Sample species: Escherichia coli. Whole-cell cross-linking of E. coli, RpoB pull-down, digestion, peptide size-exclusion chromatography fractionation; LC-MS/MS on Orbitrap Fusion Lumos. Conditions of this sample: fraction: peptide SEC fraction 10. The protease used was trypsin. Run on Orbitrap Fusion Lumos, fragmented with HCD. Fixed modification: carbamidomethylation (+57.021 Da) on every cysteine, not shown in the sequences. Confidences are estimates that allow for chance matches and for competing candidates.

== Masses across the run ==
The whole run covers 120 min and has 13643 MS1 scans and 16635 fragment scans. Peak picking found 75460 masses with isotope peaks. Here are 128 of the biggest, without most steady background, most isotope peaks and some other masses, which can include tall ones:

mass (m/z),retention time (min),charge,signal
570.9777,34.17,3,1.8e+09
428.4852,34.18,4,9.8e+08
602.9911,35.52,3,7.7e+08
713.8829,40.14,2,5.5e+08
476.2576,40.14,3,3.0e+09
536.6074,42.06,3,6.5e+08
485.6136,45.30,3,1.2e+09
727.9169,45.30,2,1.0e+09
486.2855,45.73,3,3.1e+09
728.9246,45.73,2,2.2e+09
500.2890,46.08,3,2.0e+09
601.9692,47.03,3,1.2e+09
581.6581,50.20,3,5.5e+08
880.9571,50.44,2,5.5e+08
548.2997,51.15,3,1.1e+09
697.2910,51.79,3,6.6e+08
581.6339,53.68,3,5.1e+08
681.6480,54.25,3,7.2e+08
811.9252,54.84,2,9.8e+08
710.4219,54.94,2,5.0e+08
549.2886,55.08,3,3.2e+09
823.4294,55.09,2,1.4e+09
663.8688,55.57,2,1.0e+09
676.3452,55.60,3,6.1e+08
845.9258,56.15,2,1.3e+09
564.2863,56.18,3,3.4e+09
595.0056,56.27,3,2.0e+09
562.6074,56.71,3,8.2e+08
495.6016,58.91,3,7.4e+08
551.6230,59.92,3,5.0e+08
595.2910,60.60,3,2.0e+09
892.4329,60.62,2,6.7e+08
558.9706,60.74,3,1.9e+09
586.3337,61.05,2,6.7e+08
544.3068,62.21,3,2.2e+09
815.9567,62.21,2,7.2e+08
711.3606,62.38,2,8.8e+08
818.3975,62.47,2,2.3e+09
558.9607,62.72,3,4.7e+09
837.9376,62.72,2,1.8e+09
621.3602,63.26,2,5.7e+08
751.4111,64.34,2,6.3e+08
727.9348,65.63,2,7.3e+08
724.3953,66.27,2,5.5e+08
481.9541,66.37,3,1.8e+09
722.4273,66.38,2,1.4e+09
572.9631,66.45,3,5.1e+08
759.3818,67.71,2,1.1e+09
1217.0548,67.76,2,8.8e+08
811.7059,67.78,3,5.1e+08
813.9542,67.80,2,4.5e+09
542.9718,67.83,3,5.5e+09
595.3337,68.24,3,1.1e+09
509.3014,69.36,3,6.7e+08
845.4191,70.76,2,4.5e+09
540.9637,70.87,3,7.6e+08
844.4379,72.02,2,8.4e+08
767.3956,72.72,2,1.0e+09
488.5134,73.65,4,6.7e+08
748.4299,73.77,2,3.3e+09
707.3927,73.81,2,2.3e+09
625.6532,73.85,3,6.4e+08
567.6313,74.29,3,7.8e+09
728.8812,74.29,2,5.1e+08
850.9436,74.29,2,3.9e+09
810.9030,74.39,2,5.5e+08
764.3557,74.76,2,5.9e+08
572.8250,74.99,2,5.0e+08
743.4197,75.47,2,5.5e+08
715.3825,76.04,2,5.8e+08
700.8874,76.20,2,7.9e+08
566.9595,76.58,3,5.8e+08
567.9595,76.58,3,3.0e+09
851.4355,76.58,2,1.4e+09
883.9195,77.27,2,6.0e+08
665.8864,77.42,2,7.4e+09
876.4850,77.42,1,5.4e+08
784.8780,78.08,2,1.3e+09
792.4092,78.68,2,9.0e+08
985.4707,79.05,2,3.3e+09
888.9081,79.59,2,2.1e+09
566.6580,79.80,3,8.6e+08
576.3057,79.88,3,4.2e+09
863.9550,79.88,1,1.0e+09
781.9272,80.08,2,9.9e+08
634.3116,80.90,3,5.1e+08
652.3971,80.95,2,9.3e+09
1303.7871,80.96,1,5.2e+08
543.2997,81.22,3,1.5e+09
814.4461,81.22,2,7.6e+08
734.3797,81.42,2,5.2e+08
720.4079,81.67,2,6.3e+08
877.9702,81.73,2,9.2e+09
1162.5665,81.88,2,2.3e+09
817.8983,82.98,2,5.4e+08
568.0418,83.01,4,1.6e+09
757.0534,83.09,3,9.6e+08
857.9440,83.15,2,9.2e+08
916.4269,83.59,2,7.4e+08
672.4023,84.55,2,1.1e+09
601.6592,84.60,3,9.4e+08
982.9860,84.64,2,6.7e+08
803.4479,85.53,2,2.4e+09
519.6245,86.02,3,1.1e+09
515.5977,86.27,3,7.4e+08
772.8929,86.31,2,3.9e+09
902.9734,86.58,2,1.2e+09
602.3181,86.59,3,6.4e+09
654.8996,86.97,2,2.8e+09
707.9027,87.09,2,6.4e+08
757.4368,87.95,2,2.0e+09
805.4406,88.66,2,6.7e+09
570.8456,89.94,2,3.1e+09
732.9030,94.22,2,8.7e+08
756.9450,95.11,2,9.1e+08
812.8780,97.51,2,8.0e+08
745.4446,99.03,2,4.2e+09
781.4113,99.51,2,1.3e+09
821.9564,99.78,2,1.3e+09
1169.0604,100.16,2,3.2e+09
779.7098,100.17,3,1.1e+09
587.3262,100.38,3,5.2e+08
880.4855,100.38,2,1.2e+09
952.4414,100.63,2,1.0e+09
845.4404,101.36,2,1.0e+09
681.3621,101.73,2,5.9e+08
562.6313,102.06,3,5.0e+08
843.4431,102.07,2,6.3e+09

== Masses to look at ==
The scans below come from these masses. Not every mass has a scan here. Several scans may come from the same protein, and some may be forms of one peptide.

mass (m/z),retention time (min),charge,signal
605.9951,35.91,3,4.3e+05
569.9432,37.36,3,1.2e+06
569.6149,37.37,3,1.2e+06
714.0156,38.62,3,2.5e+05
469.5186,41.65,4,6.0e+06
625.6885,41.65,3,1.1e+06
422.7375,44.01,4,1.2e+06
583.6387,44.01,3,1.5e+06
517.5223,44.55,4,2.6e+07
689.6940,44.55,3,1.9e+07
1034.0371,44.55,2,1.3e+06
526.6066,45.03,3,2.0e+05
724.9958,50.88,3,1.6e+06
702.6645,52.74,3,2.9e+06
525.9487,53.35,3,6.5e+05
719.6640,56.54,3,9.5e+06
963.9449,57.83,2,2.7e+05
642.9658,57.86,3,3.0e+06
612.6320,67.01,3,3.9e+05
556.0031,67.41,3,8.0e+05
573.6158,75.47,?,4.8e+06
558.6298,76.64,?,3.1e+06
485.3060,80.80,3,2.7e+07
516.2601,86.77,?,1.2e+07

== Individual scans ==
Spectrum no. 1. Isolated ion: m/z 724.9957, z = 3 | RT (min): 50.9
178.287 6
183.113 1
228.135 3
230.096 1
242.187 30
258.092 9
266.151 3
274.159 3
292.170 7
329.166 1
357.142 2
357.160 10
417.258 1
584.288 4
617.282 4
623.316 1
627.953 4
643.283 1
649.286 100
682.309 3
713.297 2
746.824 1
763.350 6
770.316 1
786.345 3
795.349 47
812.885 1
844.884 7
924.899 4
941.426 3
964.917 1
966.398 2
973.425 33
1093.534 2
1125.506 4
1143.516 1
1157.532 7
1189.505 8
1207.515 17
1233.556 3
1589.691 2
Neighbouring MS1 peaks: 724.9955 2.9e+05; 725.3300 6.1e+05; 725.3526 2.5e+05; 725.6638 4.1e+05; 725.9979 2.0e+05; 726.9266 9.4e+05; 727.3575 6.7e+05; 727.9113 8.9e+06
Identified fragments: [(417.258, "y3"), (966.398, "y8"), (1233.556, "y11"), (617.282, "y11(2+)"), (746.824, "y14(2+)"), (1589.691, "y15"), (795.349, "y15(2+)"), (844.884, "y16(2+)"), (924.899, "y17(2+)"), (973.425, "y18(2+)"), (649.286, "y18(3+)"), (682.309, "y19(3+)"), (228.135, "b3"), (584.288, "b6"), (763.350, "y15-CH4SO(2+)"), (786.345, "y15-H2O(2+)"), (812.885, "y16-CH4SO(2+)"), (941.426, "y18-CH4SO(2+)"), (964.917, "y18-NH3(2+)"), (357.142, "internal PGSD"), (357.160, "internal VPC")]
Proposed peptide: AGVPCVPGSDGPLGDDM(ox)DKNR
Reliability: highly likely, 90%
Protein: Biotin carboxylase (accC, P24182)

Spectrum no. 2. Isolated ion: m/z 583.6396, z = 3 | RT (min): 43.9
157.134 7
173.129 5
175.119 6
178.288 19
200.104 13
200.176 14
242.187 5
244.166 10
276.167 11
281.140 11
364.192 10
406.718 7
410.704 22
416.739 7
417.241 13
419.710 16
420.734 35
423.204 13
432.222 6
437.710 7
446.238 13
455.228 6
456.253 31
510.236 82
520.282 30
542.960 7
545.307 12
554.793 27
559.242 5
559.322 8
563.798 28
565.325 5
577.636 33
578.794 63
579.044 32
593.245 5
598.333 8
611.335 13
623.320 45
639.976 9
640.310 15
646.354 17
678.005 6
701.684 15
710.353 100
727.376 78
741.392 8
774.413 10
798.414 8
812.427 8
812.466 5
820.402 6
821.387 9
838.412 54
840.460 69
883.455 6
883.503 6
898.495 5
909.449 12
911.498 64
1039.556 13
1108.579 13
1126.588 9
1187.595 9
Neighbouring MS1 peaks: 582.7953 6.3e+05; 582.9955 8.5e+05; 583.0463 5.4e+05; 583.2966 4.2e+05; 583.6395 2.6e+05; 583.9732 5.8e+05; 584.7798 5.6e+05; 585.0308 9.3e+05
Identified fragments: [(175.119, "y1"), (276.167, "y2"), (423.204, "y3"), (510.236, "y4"), (623.320, "y5"), (710.353, "y6"), (838.412, "y7"), (419.710, "y7(2+)"), (909.449, "y8"), (455.228, "y8(2+)"), (598.333, "b6"), (727.376, "b7"), (364.192, "b7(2+)"), (840.460, "b8"), (420.734, "b8(2+)"), (911.498, "b9"), (456.253, "b9(2+)"), (1039.556, "b10"), (520.282, "b10(2+)"), (1126.588, "b11"), (563.798, "b11(2+)"), (446.238, "y4-CH4SO"), (559.322, "y5-CH4SO"), (646.354, "y6-CH4SO"), (774.413, "y7-CH4SO"), (820.402, "y7-H2O"), (821.387, "y7-NH3"), (410.704, "y7-H2O(2+)"), (1108.579, "b11-H2O"), (554.793, "b11-H2O(2+)"), (611.335, "b12-H2O(2+)"), (812.466, "a8"), (883.503, "a9"), (577.636, "precursor-H2O(3+)"), (200.104, "internal AQ")]
Proposed peptide: VVRGDAELAQSISM(ox)TR
Reliability: almost certain, 99%
Protein: Biotin carboxylase (accC, P24182)

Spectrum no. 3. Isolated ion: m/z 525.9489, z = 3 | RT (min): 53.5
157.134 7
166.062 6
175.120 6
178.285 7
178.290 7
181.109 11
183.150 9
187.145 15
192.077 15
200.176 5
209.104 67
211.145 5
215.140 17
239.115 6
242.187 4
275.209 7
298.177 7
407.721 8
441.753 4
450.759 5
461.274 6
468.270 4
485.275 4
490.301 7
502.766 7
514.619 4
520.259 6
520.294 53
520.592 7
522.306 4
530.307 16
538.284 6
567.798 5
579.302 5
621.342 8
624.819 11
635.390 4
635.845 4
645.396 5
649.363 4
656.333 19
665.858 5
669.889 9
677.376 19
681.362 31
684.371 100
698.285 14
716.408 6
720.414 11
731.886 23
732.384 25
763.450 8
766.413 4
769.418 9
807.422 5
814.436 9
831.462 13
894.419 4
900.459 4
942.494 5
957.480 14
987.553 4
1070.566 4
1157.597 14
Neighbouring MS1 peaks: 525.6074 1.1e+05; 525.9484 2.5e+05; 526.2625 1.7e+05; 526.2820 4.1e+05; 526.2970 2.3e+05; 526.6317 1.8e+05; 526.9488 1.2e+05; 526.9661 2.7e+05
Identified fragments: [(175.120, "y1"), (468.270, "y4"), (656.333, "y6"), (769.418, "y7"), (900.459, "y8"), (957.480, "y9"), (1070.566, "y10"), (1157.597, "y11"), (579.302, "y11(2+)"), (635.845, "y12(2+)"), (684.371, "y13(2+)"), (209.104, "b2"), (807.422, "b8"), (181.109, "a2"), (298.177, "internal PLS")]
Proposed peptide: AHPLSLGMLGMHGVR
Reliability: almost certain, 99%
Protein: Acetolactate synthase isozyme 1 large subunit (ilvB, P08142)
Likely co-fragmented peptide: HTGLLLQHFGINAR (3+, m/z 526.30): b2 239.115, b5 522.306, y5 530.307, b6 635.390, y6 677.376, b7 763.450, y7 814.436, y8 942.494

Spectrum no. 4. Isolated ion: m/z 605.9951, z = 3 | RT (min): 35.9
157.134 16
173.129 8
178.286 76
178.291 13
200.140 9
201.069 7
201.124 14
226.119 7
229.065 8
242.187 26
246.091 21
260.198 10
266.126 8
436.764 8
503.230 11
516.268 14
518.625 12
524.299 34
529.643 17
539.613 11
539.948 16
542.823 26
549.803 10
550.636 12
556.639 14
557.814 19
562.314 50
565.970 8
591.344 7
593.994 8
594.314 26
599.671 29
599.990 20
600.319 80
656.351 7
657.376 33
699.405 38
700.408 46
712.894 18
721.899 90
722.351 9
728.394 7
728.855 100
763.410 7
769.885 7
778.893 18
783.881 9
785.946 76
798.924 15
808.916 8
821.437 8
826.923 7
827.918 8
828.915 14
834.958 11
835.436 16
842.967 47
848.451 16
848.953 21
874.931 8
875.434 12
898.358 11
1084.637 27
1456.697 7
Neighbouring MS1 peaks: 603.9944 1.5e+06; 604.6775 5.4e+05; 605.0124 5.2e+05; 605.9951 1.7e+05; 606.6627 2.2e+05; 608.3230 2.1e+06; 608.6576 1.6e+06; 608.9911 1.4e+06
Identified fragments: [(260.198, "y2"), (1084.637, "y9"), (542.823, "y9(2+)"), (657.376, "y11(2+)"), (721.899, "y12(2+)"), (785.946, "y13(2+)"), (524.299, "y13(3+)"), (842.967, "y14(2+)"), (562.314, "y14(3+)"), (246.091, "b2"), (503.230, "b4"), (722.351, "b12(2+)"), (778.893, "b13(2+)"), (835.436, "b14(2+)"), (242.187, "y2-H2O"), (712.894, "y12-H2O(2+)"), (229.065, "b2-NH3"), (769.885, "b13-H2O(2+)"), (826.923, "b14-NH3(2+)"), (599.990, "precursor-H2O(3+)"), (600.319, "precursor-NH3(3+)")]
Proposed peptide: MNKETQPIDRETLLK
Reliability: almost certain, 99%
Protein: Protein YciN (yciN, P0AB63)

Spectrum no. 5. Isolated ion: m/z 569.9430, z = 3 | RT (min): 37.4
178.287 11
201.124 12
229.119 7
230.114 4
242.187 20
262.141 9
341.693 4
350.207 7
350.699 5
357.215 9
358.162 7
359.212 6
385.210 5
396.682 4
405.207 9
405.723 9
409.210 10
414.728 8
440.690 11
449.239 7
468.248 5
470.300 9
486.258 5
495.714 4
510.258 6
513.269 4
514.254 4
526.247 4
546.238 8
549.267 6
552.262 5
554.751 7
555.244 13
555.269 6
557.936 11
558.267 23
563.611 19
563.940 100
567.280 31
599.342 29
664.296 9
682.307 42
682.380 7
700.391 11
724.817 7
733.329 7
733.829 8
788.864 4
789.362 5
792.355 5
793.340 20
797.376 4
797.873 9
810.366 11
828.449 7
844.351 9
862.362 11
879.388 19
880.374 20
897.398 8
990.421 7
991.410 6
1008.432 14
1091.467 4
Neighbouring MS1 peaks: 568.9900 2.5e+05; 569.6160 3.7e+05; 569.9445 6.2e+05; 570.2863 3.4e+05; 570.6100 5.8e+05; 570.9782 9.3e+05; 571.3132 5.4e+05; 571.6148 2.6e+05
Identified fragments: [(262.141, "y2"), (409.210, "y3"), (510.258, "y4"), (567.280, "y5"), (682.307, "y6"), (793.340, "y7"), (880.374, "y8"), (440.690, "y8(2+)"), (1008.432, "y9"), (555.244, "y10(2+)"), (797.873, "y14(2+)"), (242.187, "b2"), (357.215, "b3"), (470.300, "b4"), (599.342, "b5"), (700.391, "b6"), (350.699, "b6(2+)"), (828.449, "b7"), (414.728, "b7(2+)"), (549.267, "y5-H2O"), (664.296, "y6-H2O"), (862.362, "y8-H2O"), (990.421, "y9-H2O"), (991.410, "y9-NH3"), (495.714, "y9-H2O(2+)"), (1091.467, "y10-H2O"), (546.238, "y10-H2O(2+)"), (724.817, "y13-H2O(2+)"), (788.864, "y14-H2O(2+)"), (789.362, "y14-NH3(2+)"), (682.380, "b6-H2O"), (341.693, "b6-H2O(2+)"), (405.723, "b7-H2O(2+)"), (449.239, "b8-H2O(2+)"), (563.940, "precursor-H2O(3+)"), (201.124, "internal DL-CO"), (229.119, "internal DL"), (230.114, "internal TQ"), (358.162, "internal DLE"), (486.258, "internal KDLE")]
Proposed peptide: LKDLETQSQ(-nh3)DGTFDK
Reliability: less likely, 25%
Alternative assignments: LKDLETQ(-nh3)SQDGTFDK (less likely, 15%); other (about even, 60%)
The doubt is over which residue is modified.
Protein: Small ribosomal subunit protein uS2 (rpsB, P0A7V2), if the peptide is right

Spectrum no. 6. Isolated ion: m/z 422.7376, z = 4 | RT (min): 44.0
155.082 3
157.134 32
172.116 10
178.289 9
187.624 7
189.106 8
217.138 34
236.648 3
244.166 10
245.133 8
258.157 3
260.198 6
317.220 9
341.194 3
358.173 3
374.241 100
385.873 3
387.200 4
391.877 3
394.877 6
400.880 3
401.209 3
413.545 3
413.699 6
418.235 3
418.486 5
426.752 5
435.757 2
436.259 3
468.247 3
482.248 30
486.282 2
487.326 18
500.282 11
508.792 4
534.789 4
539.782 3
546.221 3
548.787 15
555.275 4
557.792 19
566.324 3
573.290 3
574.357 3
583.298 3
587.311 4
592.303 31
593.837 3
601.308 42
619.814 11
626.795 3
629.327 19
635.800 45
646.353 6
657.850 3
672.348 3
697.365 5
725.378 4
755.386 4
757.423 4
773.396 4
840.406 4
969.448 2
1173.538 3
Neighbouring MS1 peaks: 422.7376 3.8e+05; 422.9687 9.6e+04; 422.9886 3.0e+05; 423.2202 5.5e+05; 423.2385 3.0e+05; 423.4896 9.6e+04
Identified fragments: [(260.198, "y2"), (317.220, "y3"), (374.241, "y4"), (187.624, "y4(2+)"), (487.326, "y5"), (244.166, "y5(2+)"), (574.357, "y6"), (258.157, "b2"), (387.200, "b3"), (500.282, "b4"), (629.327, "b5"), (757.423, "b6"), (435.757, "b7(2+)"), (557.792, "b9(2+)"), (601.308, "b10(2+)"), (401.209, "b10(3+)"), (657.850, "b11(2+)"), (426.752, "b7-H2O(2+)"), (548.787, "b9-H2O(2+)"), (592.303, "b10-H2O(2+)"), (418.235, "precursor-H2O(4+)"), (418.486, "precursor-H2O(4+) 13C")]
Proposed peptide: TRELEKLEN(deam)SLGGIK
Reliability: highly likely, 95%
Protein: Small ribosomal subunit protein uS2 (rpsB, P0A7V2)

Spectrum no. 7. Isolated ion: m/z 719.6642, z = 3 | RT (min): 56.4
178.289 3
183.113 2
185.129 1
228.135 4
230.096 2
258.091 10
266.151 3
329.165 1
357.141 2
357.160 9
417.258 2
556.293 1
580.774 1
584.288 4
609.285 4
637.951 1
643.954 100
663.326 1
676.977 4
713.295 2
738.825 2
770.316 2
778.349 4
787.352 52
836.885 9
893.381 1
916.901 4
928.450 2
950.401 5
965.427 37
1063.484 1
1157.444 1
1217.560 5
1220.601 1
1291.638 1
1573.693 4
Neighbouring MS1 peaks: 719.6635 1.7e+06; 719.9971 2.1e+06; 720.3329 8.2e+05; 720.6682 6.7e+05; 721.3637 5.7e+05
Against scan 1, the neutral mass is about 15.99 Da lighter. The peaks in common include that scan's b3, b6 and y3. Shifted by that mass, divided by the ion's charge: scan 1's y8 to 950.401, y11 to 1217.560, y11(2+) to 609.285, y14(2+) to 738.825, y15 to 1573.693.
Identified fragments: [(417.258, "y3"), (663.326, "y5"), (778.349, "y6"), (893.381, "y7"), (950.401, "y8"), (1063.484, "y9"), (580.774, "y10(2+)"), (1217.560, "y11"), (609.285, "y11(2+)"), (738.825, "y14(2+)"), (1573.693, "y15"), (787.352, "y15(2+)"), (836.885, "y16(2+)"), (916.901, "y17(2+)"), (965.427, "y18(2+)"), (643.954, "y18(3+)"), (676.977, "y19(3+)"), (228.135, "b3"), (584.288, "b6"), (556.293, "a6"), (230.096, "internal PC-CO"), (258.091, "internal PC"), (357.141, "internal PGSD"), (357.160, "internal VPC")]
Proposed peptide: AGVPCVPGSDGPLGDDMDKNR
Reliability: almost certain, 99%
Protein: Biotin carboxylase (accC, P24182)

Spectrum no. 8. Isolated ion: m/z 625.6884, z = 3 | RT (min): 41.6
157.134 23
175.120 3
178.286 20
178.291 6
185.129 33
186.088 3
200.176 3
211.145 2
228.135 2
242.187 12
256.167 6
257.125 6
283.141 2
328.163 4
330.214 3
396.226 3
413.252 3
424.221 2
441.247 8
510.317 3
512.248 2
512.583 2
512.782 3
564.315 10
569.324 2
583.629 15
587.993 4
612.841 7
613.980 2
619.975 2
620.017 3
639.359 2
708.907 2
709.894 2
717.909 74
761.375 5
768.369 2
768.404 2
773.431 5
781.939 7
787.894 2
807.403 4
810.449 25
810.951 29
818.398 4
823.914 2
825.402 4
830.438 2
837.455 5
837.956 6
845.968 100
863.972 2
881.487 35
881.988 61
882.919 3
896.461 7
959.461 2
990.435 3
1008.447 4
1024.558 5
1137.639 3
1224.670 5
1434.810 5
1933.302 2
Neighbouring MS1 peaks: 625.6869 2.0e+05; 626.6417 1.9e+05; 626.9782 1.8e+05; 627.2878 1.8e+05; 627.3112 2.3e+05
Identified fragments: [(175.120, "y1"), (510.317, "y4"), (639.359, "y5"), (768.404, "y6"), (896.461, "y7"), (1024.558, "y8"), (512.782, "y8(2+)"), (1137.639, "y9"), (569.324, "y9(2+)"), (1224.670, "y10"), (612.841, "y10(2+)"), (1434.810, "y12"), (717.909, "y12(2+)"), (781.939, "y13(2+)"), (810.449, "y14(2+)"), (845.968, "y15(2+)"), (564.315, "y15(3+)"), (881.487, "y16(2+)"), (587.993, "y16(3+)"), (185.129, "b2"), (256.167, "b3"), (441.247, "b5"), (708.907, "y12-H2O(2+)"), (773.431, "y13-NH3(2+)"), (837.455, "y15-NH3(2+)"), (424.221, "b5-NH3"), (157.134, "a2"), (413.252, "a5"), (620.017, "precursor-NH3(3+)"), (186.088, "internal GQ"), (211.145, "internal PL"), (242.187, "internal IK"), (257.125, "internal AGQ"), (283.141, "internal GQP"), (328.163, "internal AAGQ"), (396.226, "internal GQPL"), (810.951, "y14(2+) 13C"), (837.956, "y15-NH3(2+) 13C"), (881.988, "y16(2+) 13C")]
Proposed peptide: IAAGQPLSIKQEEVHVR
Reliability: almost certain, 99%
Protein: Biotin carboxylase (accC, P24182)

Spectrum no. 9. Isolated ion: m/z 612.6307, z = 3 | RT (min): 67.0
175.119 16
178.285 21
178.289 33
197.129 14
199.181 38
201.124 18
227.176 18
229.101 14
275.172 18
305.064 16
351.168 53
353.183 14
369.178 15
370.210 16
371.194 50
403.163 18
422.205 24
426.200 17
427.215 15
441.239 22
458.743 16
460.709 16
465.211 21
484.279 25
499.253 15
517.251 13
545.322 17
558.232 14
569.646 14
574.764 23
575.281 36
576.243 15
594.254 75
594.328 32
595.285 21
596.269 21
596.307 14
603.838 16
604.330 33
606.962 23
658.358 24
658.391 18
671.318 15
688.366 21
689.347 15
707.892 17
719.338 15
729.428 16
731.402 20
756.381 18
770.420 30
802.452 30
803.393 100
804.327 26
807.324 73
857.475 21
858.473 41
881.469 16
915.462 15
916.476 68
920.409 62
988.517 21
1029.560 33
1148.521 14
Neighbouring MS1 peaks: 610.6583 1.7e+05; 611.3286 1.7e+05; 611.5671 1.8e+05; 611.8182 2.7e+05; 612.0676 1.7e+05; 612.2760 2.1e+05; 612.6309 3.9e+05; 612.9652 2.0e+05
Identified fragments: [(275.172, "y3"), (575.281, "y6"), (688.366, "y7"), (803.393, "y8"), (916.476, "y9"), (458.743, "y9(2+)"), (1029.560, "y10"), (807.324, "b8"), (920.409, "b9"), (1148.521, "b11"), (606.962, "precursor-NH3(3+)")]
Proposed peptide: ASNQGEPVILDINADAGK plus an aluminium ion in place of three protons (+23.958 Da), site not determined
Reliability: about even, 40%
Alternative assignments: other (about even, 60%)
Protein: Septum site-determining protein MinD (minD, P0AEZ5), if the peptide is right

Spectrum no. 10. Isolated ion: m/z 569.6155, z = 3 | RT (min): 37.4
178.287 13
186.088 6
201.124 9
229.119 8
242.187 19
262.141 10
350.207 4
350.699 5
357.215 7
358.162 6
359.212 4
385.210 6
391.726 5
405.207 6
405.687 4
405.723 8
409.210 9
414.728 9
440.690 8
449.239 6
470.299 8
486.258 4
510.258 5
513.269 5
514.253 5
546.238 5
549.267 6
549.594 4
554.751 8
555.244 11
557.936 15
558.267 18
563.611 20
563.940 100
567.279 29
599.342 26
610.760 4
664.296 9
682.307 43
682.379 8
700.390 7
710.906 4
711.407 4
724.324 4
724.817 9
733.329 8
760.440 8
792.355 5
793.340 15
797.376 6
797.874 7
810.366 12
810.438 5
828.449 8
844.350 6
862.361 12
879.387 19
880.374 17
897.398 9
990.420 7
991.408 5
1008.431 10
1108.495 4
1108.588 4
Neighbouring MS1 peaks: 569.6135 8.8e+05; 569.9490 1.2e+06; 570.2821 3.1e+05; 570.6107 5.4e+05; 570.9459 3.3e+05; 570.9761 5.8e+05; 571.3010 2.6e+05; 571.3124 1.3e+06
Identified fragments: [(262.141, "y2"), (409.210, "y3"), (510.258, "y4"), (567.279, "y5"), (682.307, "y6"), (810.366, "y7"), (405.687, "y7(2+)"), (879.387, "y8"), (1108.495, "y10"), (554.751, "y10(2+)"), (733.329, "y13(2+)"), (797.376, "y14(2+)"), (242.187, "b2"), (357.215, "b3"), (470.299, "b4"), (599.342, "b5"), (700.390, "b6"), (350.699, "b6(2+)"), (828.449, "b7"), (414.728, "b7(2+)"), (449.239, "b8(2+)"), (513.269, "b9(2+)"), (549.267, "y5-H2O"), (664.296, "y6-H2O"), (792.355, "y7-H2O"), (793.340, "y7-NH3"), (862.361, "y8-NH3"), (990.420, "y9-NH3"), (546.238, "y10-NH3(2+)"), (610.760, "y11-NH3(2+)"), (724.324, "y13-H2O(2+)"), (724.817, "y13-NH3(2+)"), (682.379, "b6-H2O"), (810.438, "b7-H2O"), (405.723, "b7-H2O(2+)"), (563.611, "precursor-H2O(3+)"), (563.940, "precursor-NH3(3+)"), (201.124, "internal DL-CO"), (229.119, "internal DL"), (358.162, "internal DLE"), (486.258, "internal KDLE"), (797.874, "y14(2+) 13C")]
Proposed peptide: LKDLETQS(-h2o)QDGTFDK
Reliability: highly likely, 90%
Protein: Small ribosomal subunit protein uS2 (rpsB, P0A7V2)

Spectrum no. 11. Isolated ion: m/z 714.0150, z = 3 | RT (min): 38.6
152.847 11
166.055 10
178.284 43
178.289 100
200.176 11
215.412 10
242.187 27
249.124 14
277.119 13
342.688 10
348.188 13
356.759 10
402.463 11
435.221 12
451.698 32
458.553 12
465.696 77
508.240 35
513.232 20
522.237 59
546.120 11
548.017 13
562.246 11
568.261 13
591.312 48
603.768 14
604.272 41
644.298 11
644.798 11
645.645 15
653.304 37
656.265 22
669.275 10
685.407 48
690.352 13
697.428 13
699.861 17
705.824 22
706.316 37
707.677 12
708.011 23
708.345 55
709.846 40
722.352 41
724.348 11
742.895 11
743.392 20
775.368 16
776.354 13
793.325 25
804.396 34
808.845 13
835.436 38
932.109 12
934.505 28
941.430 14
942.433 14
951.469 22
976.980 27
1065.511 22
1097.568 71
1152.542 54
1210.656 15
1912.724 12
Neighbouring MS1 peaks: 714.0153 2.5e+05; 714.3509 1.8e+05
Identified fragments: [(348.188, "y4"), (435.221, "y5"), (591.312, "y7"), (722.352, "y8"), (835.436, "y9"), (934.505, "y10"), (1097.568, "y11"), (1210.656, "y12"), (742.895, "y14(2+)"), (656.265, "b6"), (793.325, "b7"), (465.696, "b8(2+)"), (522.237, "b9(2+)"), (603.768, "b10(2+)"), (653.304, "b11(2+)"), (709.846, "b12(2+)"), (775.368, "b13(2+)"), (513.232, "b9-H2O(2+)"), (644.298, "b11-H2O(2+)"), (708.011, "precursor-H2O(3+)"), (708.345, "precursor-NH3(3+)"), (644.798, "b11-H2O(2+) 13C"), (743.392, "y14(2+) 13C")]
Proposed peptide: STTNHDHHIYVLMGVSGSGK
Reliability: almost certain, 99%
Protein: Thermoresistant gluconokinase (gntK, P46859)

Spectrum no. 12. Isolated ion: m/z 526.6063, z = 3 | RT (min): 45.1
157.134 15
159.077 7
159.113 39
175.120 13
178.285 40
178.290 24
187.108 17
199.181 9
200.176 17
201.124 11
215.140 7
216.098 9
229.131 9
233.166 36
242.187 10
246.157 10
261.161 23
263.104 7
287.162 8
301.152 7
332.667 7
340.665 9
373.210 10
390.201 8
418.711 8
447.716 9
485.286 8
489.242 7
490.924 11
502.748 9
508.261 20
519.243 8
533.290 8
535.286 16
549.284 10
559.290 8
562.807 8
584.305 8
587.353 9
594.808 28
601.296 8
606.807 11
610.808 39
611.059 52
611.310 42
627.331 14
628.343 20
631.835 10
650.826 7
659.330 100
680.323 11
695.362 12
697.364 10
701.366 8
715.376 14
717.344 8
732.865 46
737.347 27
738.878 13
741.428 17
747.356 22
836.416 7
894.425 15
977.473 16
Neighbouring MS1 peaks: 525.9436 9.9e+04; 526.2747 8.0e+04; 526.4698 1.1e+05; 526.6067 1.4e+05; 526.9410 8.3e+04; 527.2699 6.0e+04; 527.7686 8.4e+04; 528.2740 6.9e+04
Identified fragments: [(175.120, "y1"), (246.157, "y2"), (601.296, "y5"), (301.152, "y5(2+)"), (502.748, "y9(2+)"), (559.290, "y10(2+)"), (594.808, "y11(2+)"), (659.330, "y12(2+)"), (732.865, "y13(2+)"), (261.161, "b2"), (390.201, "b3"), (229.131, "y2-NH3"), (562.807, "y11-CH4SO(2+)"), (627.331, "y12-CH4SO(2+)"), (233.166, "a2")]
Proposed peptide: IFEAIM(ox)AGKPEEAR
Reliability: almost certain, 99%
Protein: Pyruvate dehydrogenase complex repressor (pdhR, P0ACM1)

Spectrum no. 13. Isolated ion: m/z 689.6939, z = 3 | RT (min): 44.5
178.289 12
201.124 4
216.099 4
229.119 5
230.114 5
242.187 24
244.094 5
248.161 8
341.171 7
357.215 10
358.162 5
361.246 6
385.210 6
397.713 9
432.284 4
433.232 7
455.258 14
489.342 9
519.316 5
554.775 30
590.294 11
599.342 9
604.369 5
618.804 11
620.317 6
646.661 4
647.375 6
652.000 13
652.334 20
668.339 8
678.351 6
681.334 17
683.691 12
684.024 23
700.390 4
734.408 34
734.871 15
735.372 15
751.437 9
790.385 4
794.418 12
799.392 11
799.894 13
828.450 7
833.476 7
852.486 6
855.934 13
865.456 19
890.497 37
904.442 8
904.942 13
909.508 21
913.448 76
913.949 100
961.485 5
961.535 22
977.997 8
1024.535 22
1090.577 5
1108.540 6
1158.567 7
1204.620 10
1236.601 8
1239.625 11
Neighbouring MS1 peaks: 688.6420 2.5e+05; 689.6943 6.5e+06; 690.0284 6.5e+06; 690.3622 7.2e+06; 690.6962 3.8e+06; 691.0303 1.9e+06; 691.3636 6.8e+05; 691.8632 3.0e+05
Compared with scan 10, this peptide measures about 360.24 Da heavier. The peaks in common include scan 10's b2, b3, b5, b6 and b7. Moved by the same mass, divided by the ion's charge: scan 10's y8 to 1239.625 (y11 here), y10(2+) to 734.871 (y13(2+) here), y13(2+) to 913.448 (y16(2+) here).
Identified fragments: [(248.161, "y2"), (361.246, "y3"), (489.342, "y4"), (604.369, "y5"), (751.437, "y6"), (852.486, "y7"), (909.508, "y8"), (455.258, "y8(2+)"), (1024.535, "y9"), (1239.625, "y11"), (620.317, "y11(2+)"), (734.871, "y13(2+)"), (799.392, "y14(2+)"), (855.934, "y15(2+)"), (913.448, "y16(2+)"), (652.000, "y17(3+)"), (242.187, "b2"), (357.215, "b3"), (599.342, "b5"), (700.390, "b6"), (828.450, "b7"), (1158.567, "b10"), (734.408, "y6-NH3"), (790.385, "y14-H2O(2+)"), (904.442, "y16-H2O(2+)"), (904.942, "y16-NH3(2+)"), (683.691, "precursor-H2O(3+)"), (684.024, "precursor-NH3(3+)"), (201.124, "internal DL-CO"), (216.099, "internal QS"), (229.119, "internal DL"), (230.114, "internal TQ"), (244.094, "internal QD"), (358.162, "internal DLE"), (652.334, "y17(3+) 13C"), (735.372, "y13(2+) 13C"), (799.894, "y14(2+) 13C"), (913.949, "y16(2+) 13C")]
Proposed peptide: LKDLETQSQDGTFDKLTK
Reliability: almost certain, 99%
Protein: Small ribosomal subunit protein uS2 (rpsB, P0A7V2)
Likely co-fragmented peptide: HLSSQQLANEAGVSQSSVVK (3+, m/z 690.36): y4 432.284, y5 519.316, y6 647.375, b6 681.334, b7 794.418, y8 833.476, b8 865.456, y9 890.497, y10 961.535, y11 1090.577, b10 1108.540, y12 1204.620, b12 1236.601

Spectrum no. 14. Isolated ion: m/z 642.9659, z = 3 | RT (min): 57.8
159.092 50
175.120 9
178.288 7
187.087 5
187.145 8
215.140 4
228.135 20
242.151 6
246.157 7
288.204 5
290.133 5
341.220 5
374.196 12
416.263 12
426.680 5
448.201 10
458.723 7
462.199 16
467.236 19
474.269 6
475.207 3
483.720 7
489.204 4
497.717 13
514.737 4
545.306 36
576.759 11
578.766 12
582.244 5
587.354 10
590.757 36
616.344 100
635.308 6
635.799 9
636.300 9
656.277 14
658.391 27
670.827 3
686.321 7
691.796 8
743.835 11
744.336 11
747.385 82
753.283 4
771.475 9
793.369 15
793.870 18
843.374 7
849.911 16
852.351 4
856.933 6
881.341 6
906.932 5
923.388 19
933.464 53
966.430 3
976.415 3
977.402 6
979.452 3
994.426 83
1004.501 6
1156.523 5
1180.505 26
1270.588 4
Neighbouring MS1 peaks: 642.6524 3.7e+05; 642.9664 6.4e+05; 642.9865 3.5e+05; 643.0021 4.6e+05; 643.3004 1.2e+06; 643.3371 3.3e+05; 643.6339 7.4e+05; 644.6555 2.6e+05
Identified fragments: [(175.120, "y1"), (288.204, "y2"), (416.263, "y3"), (545.306, "y4"), (616.344, "y5"), (747.385, "y6"), (374.196, "y6(2+)"), (933.464, "y7"), (467.236, "y7(2+)"), (1004.501, "y8"), (843.374, "y14(2+)"), (242.151, "b2"), (852.351, "b7"), (426.680, "b7(2+)"), (923.388, "b8"), (462.199, "b8(2+)"), (994.426, "b9"), (497.717, "b9(2+)"), (1180.505, "b10"), (590.757, "b10(2+)"), (656.277, "b11(2+)"), (691.796, "b12(2+)"), (458.723, "y7-NH3(2+)"), (976.415, "b9-H2O"), (977.402, "b9-NH3"), (489.204, "b9-NH3(2+)"), (582.244, "b10-NH3(2+)"), (966.430, "a9"), (159.092, "imm(W)")]
Proposed peptide: LQEDHDNAAWMAEQLR
Reliability: almost certain, 99%
Protein: Low specificity L-threonine aldolase (ltaE, P58319)

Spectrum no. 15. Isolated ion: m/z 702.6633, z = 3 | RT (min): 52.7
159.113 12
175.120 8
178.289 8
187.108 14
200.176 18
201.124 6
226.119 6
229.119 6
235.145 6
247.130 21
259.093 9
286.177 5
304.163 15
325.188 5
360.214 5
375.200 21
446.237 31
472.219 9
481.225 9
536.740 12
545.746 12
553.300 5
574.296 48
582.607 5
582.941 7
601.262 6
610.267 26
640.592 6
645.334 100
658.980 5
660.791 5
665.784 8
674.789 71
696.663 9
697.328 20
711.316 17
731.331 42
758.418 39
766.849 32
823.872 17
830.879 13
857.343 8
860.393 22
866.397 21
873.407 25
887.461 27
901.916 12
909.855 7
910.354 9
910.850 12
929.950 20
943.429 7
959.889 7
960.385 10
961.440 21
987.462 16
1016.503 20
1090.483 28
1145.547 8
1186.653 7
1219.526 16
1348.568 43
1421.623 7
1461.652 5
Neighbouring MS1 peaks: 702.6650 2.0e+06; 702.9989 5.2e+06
Identified fragments: [(175.120, "y1"), (304.163, "y2"), (375.200, "y3"), (446.237, "y4"), (574.296, "y5"), (645.334, "y6"), (758.418, "y7"), (887.461, "y8"), (1016.503, "y9"), (1145.547, "y10"), (697.328, "b7"), (860.393, "b8"), (961.440, "b9"), (481.225, "b9(2+)"), (1090.483, "b10"), (545.746, "b10(2+)"), (1219.526, "b11"), (610.267, "b11(2+)"), (1348.568, "b12"), (674.789, "b12(2+)"), (1461.652, "b13"), (731.331, "b13(2+)"), (766.849, "b14(2+)"), (830.879, "b15(2+)"), (866.397, "b16(2+)"), (901.916, "b17(2+)"), (247.130, "b5-H2O(2+)"), (943.429, "b9-H2O"), (472.219, "b9-H2O(2+)"), (536.740, "b10-H2O(2+)"), (601.262, "b11-H2O(2+)"), (665.784, "b12-H2O(2+)"), (696.663, "precursor-H2O(3+)"), (226.119, "internal PGA"), (259.093, "internal EE")]
Proposed peptide: RPGAEADYTEEEIAQAAER
Reliability: almost certain, 98%
Protein: Mannonate dehydratase (uxuA, P24215)

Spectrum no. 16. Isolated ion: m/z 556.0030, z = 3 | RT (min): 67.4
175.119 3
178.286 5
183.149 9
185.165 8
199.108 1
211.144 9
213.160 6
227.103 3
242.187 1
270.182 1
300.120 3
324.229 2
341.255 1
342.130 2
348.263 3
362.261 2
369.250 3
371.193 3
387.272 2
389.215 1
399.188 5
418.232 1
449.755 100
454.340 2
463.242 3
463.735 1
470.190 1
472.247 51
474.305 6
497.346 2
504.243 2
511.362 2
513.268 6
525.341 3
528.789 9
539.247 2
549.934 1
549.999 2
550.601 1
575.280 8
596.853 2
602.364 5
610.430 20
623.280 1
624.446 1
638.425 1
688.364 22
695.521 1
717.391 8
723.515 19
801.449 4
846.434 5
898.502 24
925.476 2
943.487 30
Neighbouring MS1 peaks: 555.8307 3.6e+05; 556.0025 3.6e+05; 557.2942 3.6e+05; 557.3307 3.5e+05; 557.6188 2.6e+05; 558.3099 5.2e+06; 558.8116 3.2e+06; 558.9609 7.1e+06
Identified fragments: [(175.119, "y1"), (387.272, "y3"), (474.305, "y4"), (602.364, "y5"), (717.391, "y6"), (846.434, "y7"), (943.487, "y8"), (472.247, "y8(2+)"), (528.789, "y9(2+)"), (242.187, "b2"), (454.340, "b4"), (511.362, "b5"), (610.430, "b6"), (723.515, "b7"), (362.261, "b7(2+)"), (596.853, "b11(2+)"), (925.476, "y8-H2O"), (463.242, "y8-H2O(2+)"), (463.735, "y8-NH3(2+)"), (695.521, "a7"), (549.999, "precursor-H2O(3+)"), (183.149, "internal IP-CO"), (185.165, "internal LV-CO"), (199.108, "internal PE-CO"), (211.144, "internal IP"), (213.160, "internal LV"), (227.103, "internal PE"), (270.182, "internal LVG"), (341.255, "internal KLV"), (342.130, "internal PED"), (369.250, "internal LVGV"), (470.190, "internal PEDQ")]
Proposed peptide: IKLVGVIPEDQSVLR
Reliability: almost certain, 98%
Protein: Septum site-determining protein MinD (minD, P0AEZ5)

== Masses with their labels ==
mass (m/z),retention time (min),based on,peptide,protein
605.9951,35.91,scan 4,MNKETQPIDRETLLK,yciN
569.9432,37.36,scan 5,LKDLETQSQ(-nh3)DGTFDK (only a guess),"rpsB, if the peptide is right"
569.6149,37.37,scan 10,LKDLETQS(-h2o)QDGTFDK,rpsB
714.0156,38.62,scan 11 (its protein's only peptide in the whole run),STTNHDHHIYVLMGVSGSGK,gntK (rests on one peptide)
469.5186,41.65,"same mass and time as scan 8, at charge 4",IAAGQPLSIKQEEVHVR,accC
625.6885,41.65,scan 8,IAAGQPLSIKQEEVHVR,accC
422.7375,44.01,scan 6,TRELEKLEN(deam)SLGGIK,rpsB
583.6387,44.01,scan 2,VVRGDAELAQSISM(ox)TR,accC
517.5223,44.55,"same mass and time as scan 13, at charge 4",LKDLETQSQDGTFDKLTK,rpsB
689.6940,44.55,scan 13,LKDLETQSQDGTFDKLTK,rpsB
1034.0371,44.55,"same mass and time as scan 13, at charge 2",LKDLETQSQDGTFDKLTK,rpsB
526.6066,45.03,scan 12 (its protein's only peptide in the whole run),IFEAIM(ox)AGKPEEAR,pdhR (rests on one peptide)
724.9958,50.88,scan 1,AGVPCVPGSDGPLGDDM(ox)DKNR,accC
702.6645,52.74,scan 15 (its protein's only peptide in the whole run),RPGAEADYTEEEIAQAAER,uxuA (rests on one peptide)
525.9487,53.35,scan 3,AHPLSLGMLGMHGVR,ilvB
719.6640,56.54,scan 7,AGVPCVPGSDGPLGDDMDKNR,accC
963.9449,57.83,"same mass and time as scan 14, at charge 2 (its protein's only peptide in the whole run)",LQEDHDNAAWMAEQLR,ltaE (rests on one peptide)
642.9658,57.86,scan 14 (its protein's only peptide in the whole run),LQEDHDNAAWMAEQLR,ltaE (rests on one peptide)
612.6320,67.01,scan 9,ASNQGEPVILDINADAGK with an aluminium ion in place of three protons (+23.958 Da); the site is not settled (only a guess),"minD, if the peptide is right"
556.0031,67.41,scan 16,IKLVGVIPEDQSVLR,minD
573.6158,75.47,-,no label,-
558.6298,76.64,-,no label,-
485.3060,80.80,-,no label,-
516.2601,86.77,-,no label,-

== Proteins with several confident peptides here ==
- Scans 1, 2, 7 and 8: 3 peptides of Biotin carboxylase (accC, P24182). These scans cover residues 126-146, 171-186 and 315-331 of its 449 residues.
- Scans 6, 10 and 13: 3 peptides of Small ribosomal subunit protein uS2 (rpsB, P0A7V2). These scans cover residues 114-131 and 138-152 of its 241 residues. Scan 5 may belong here too.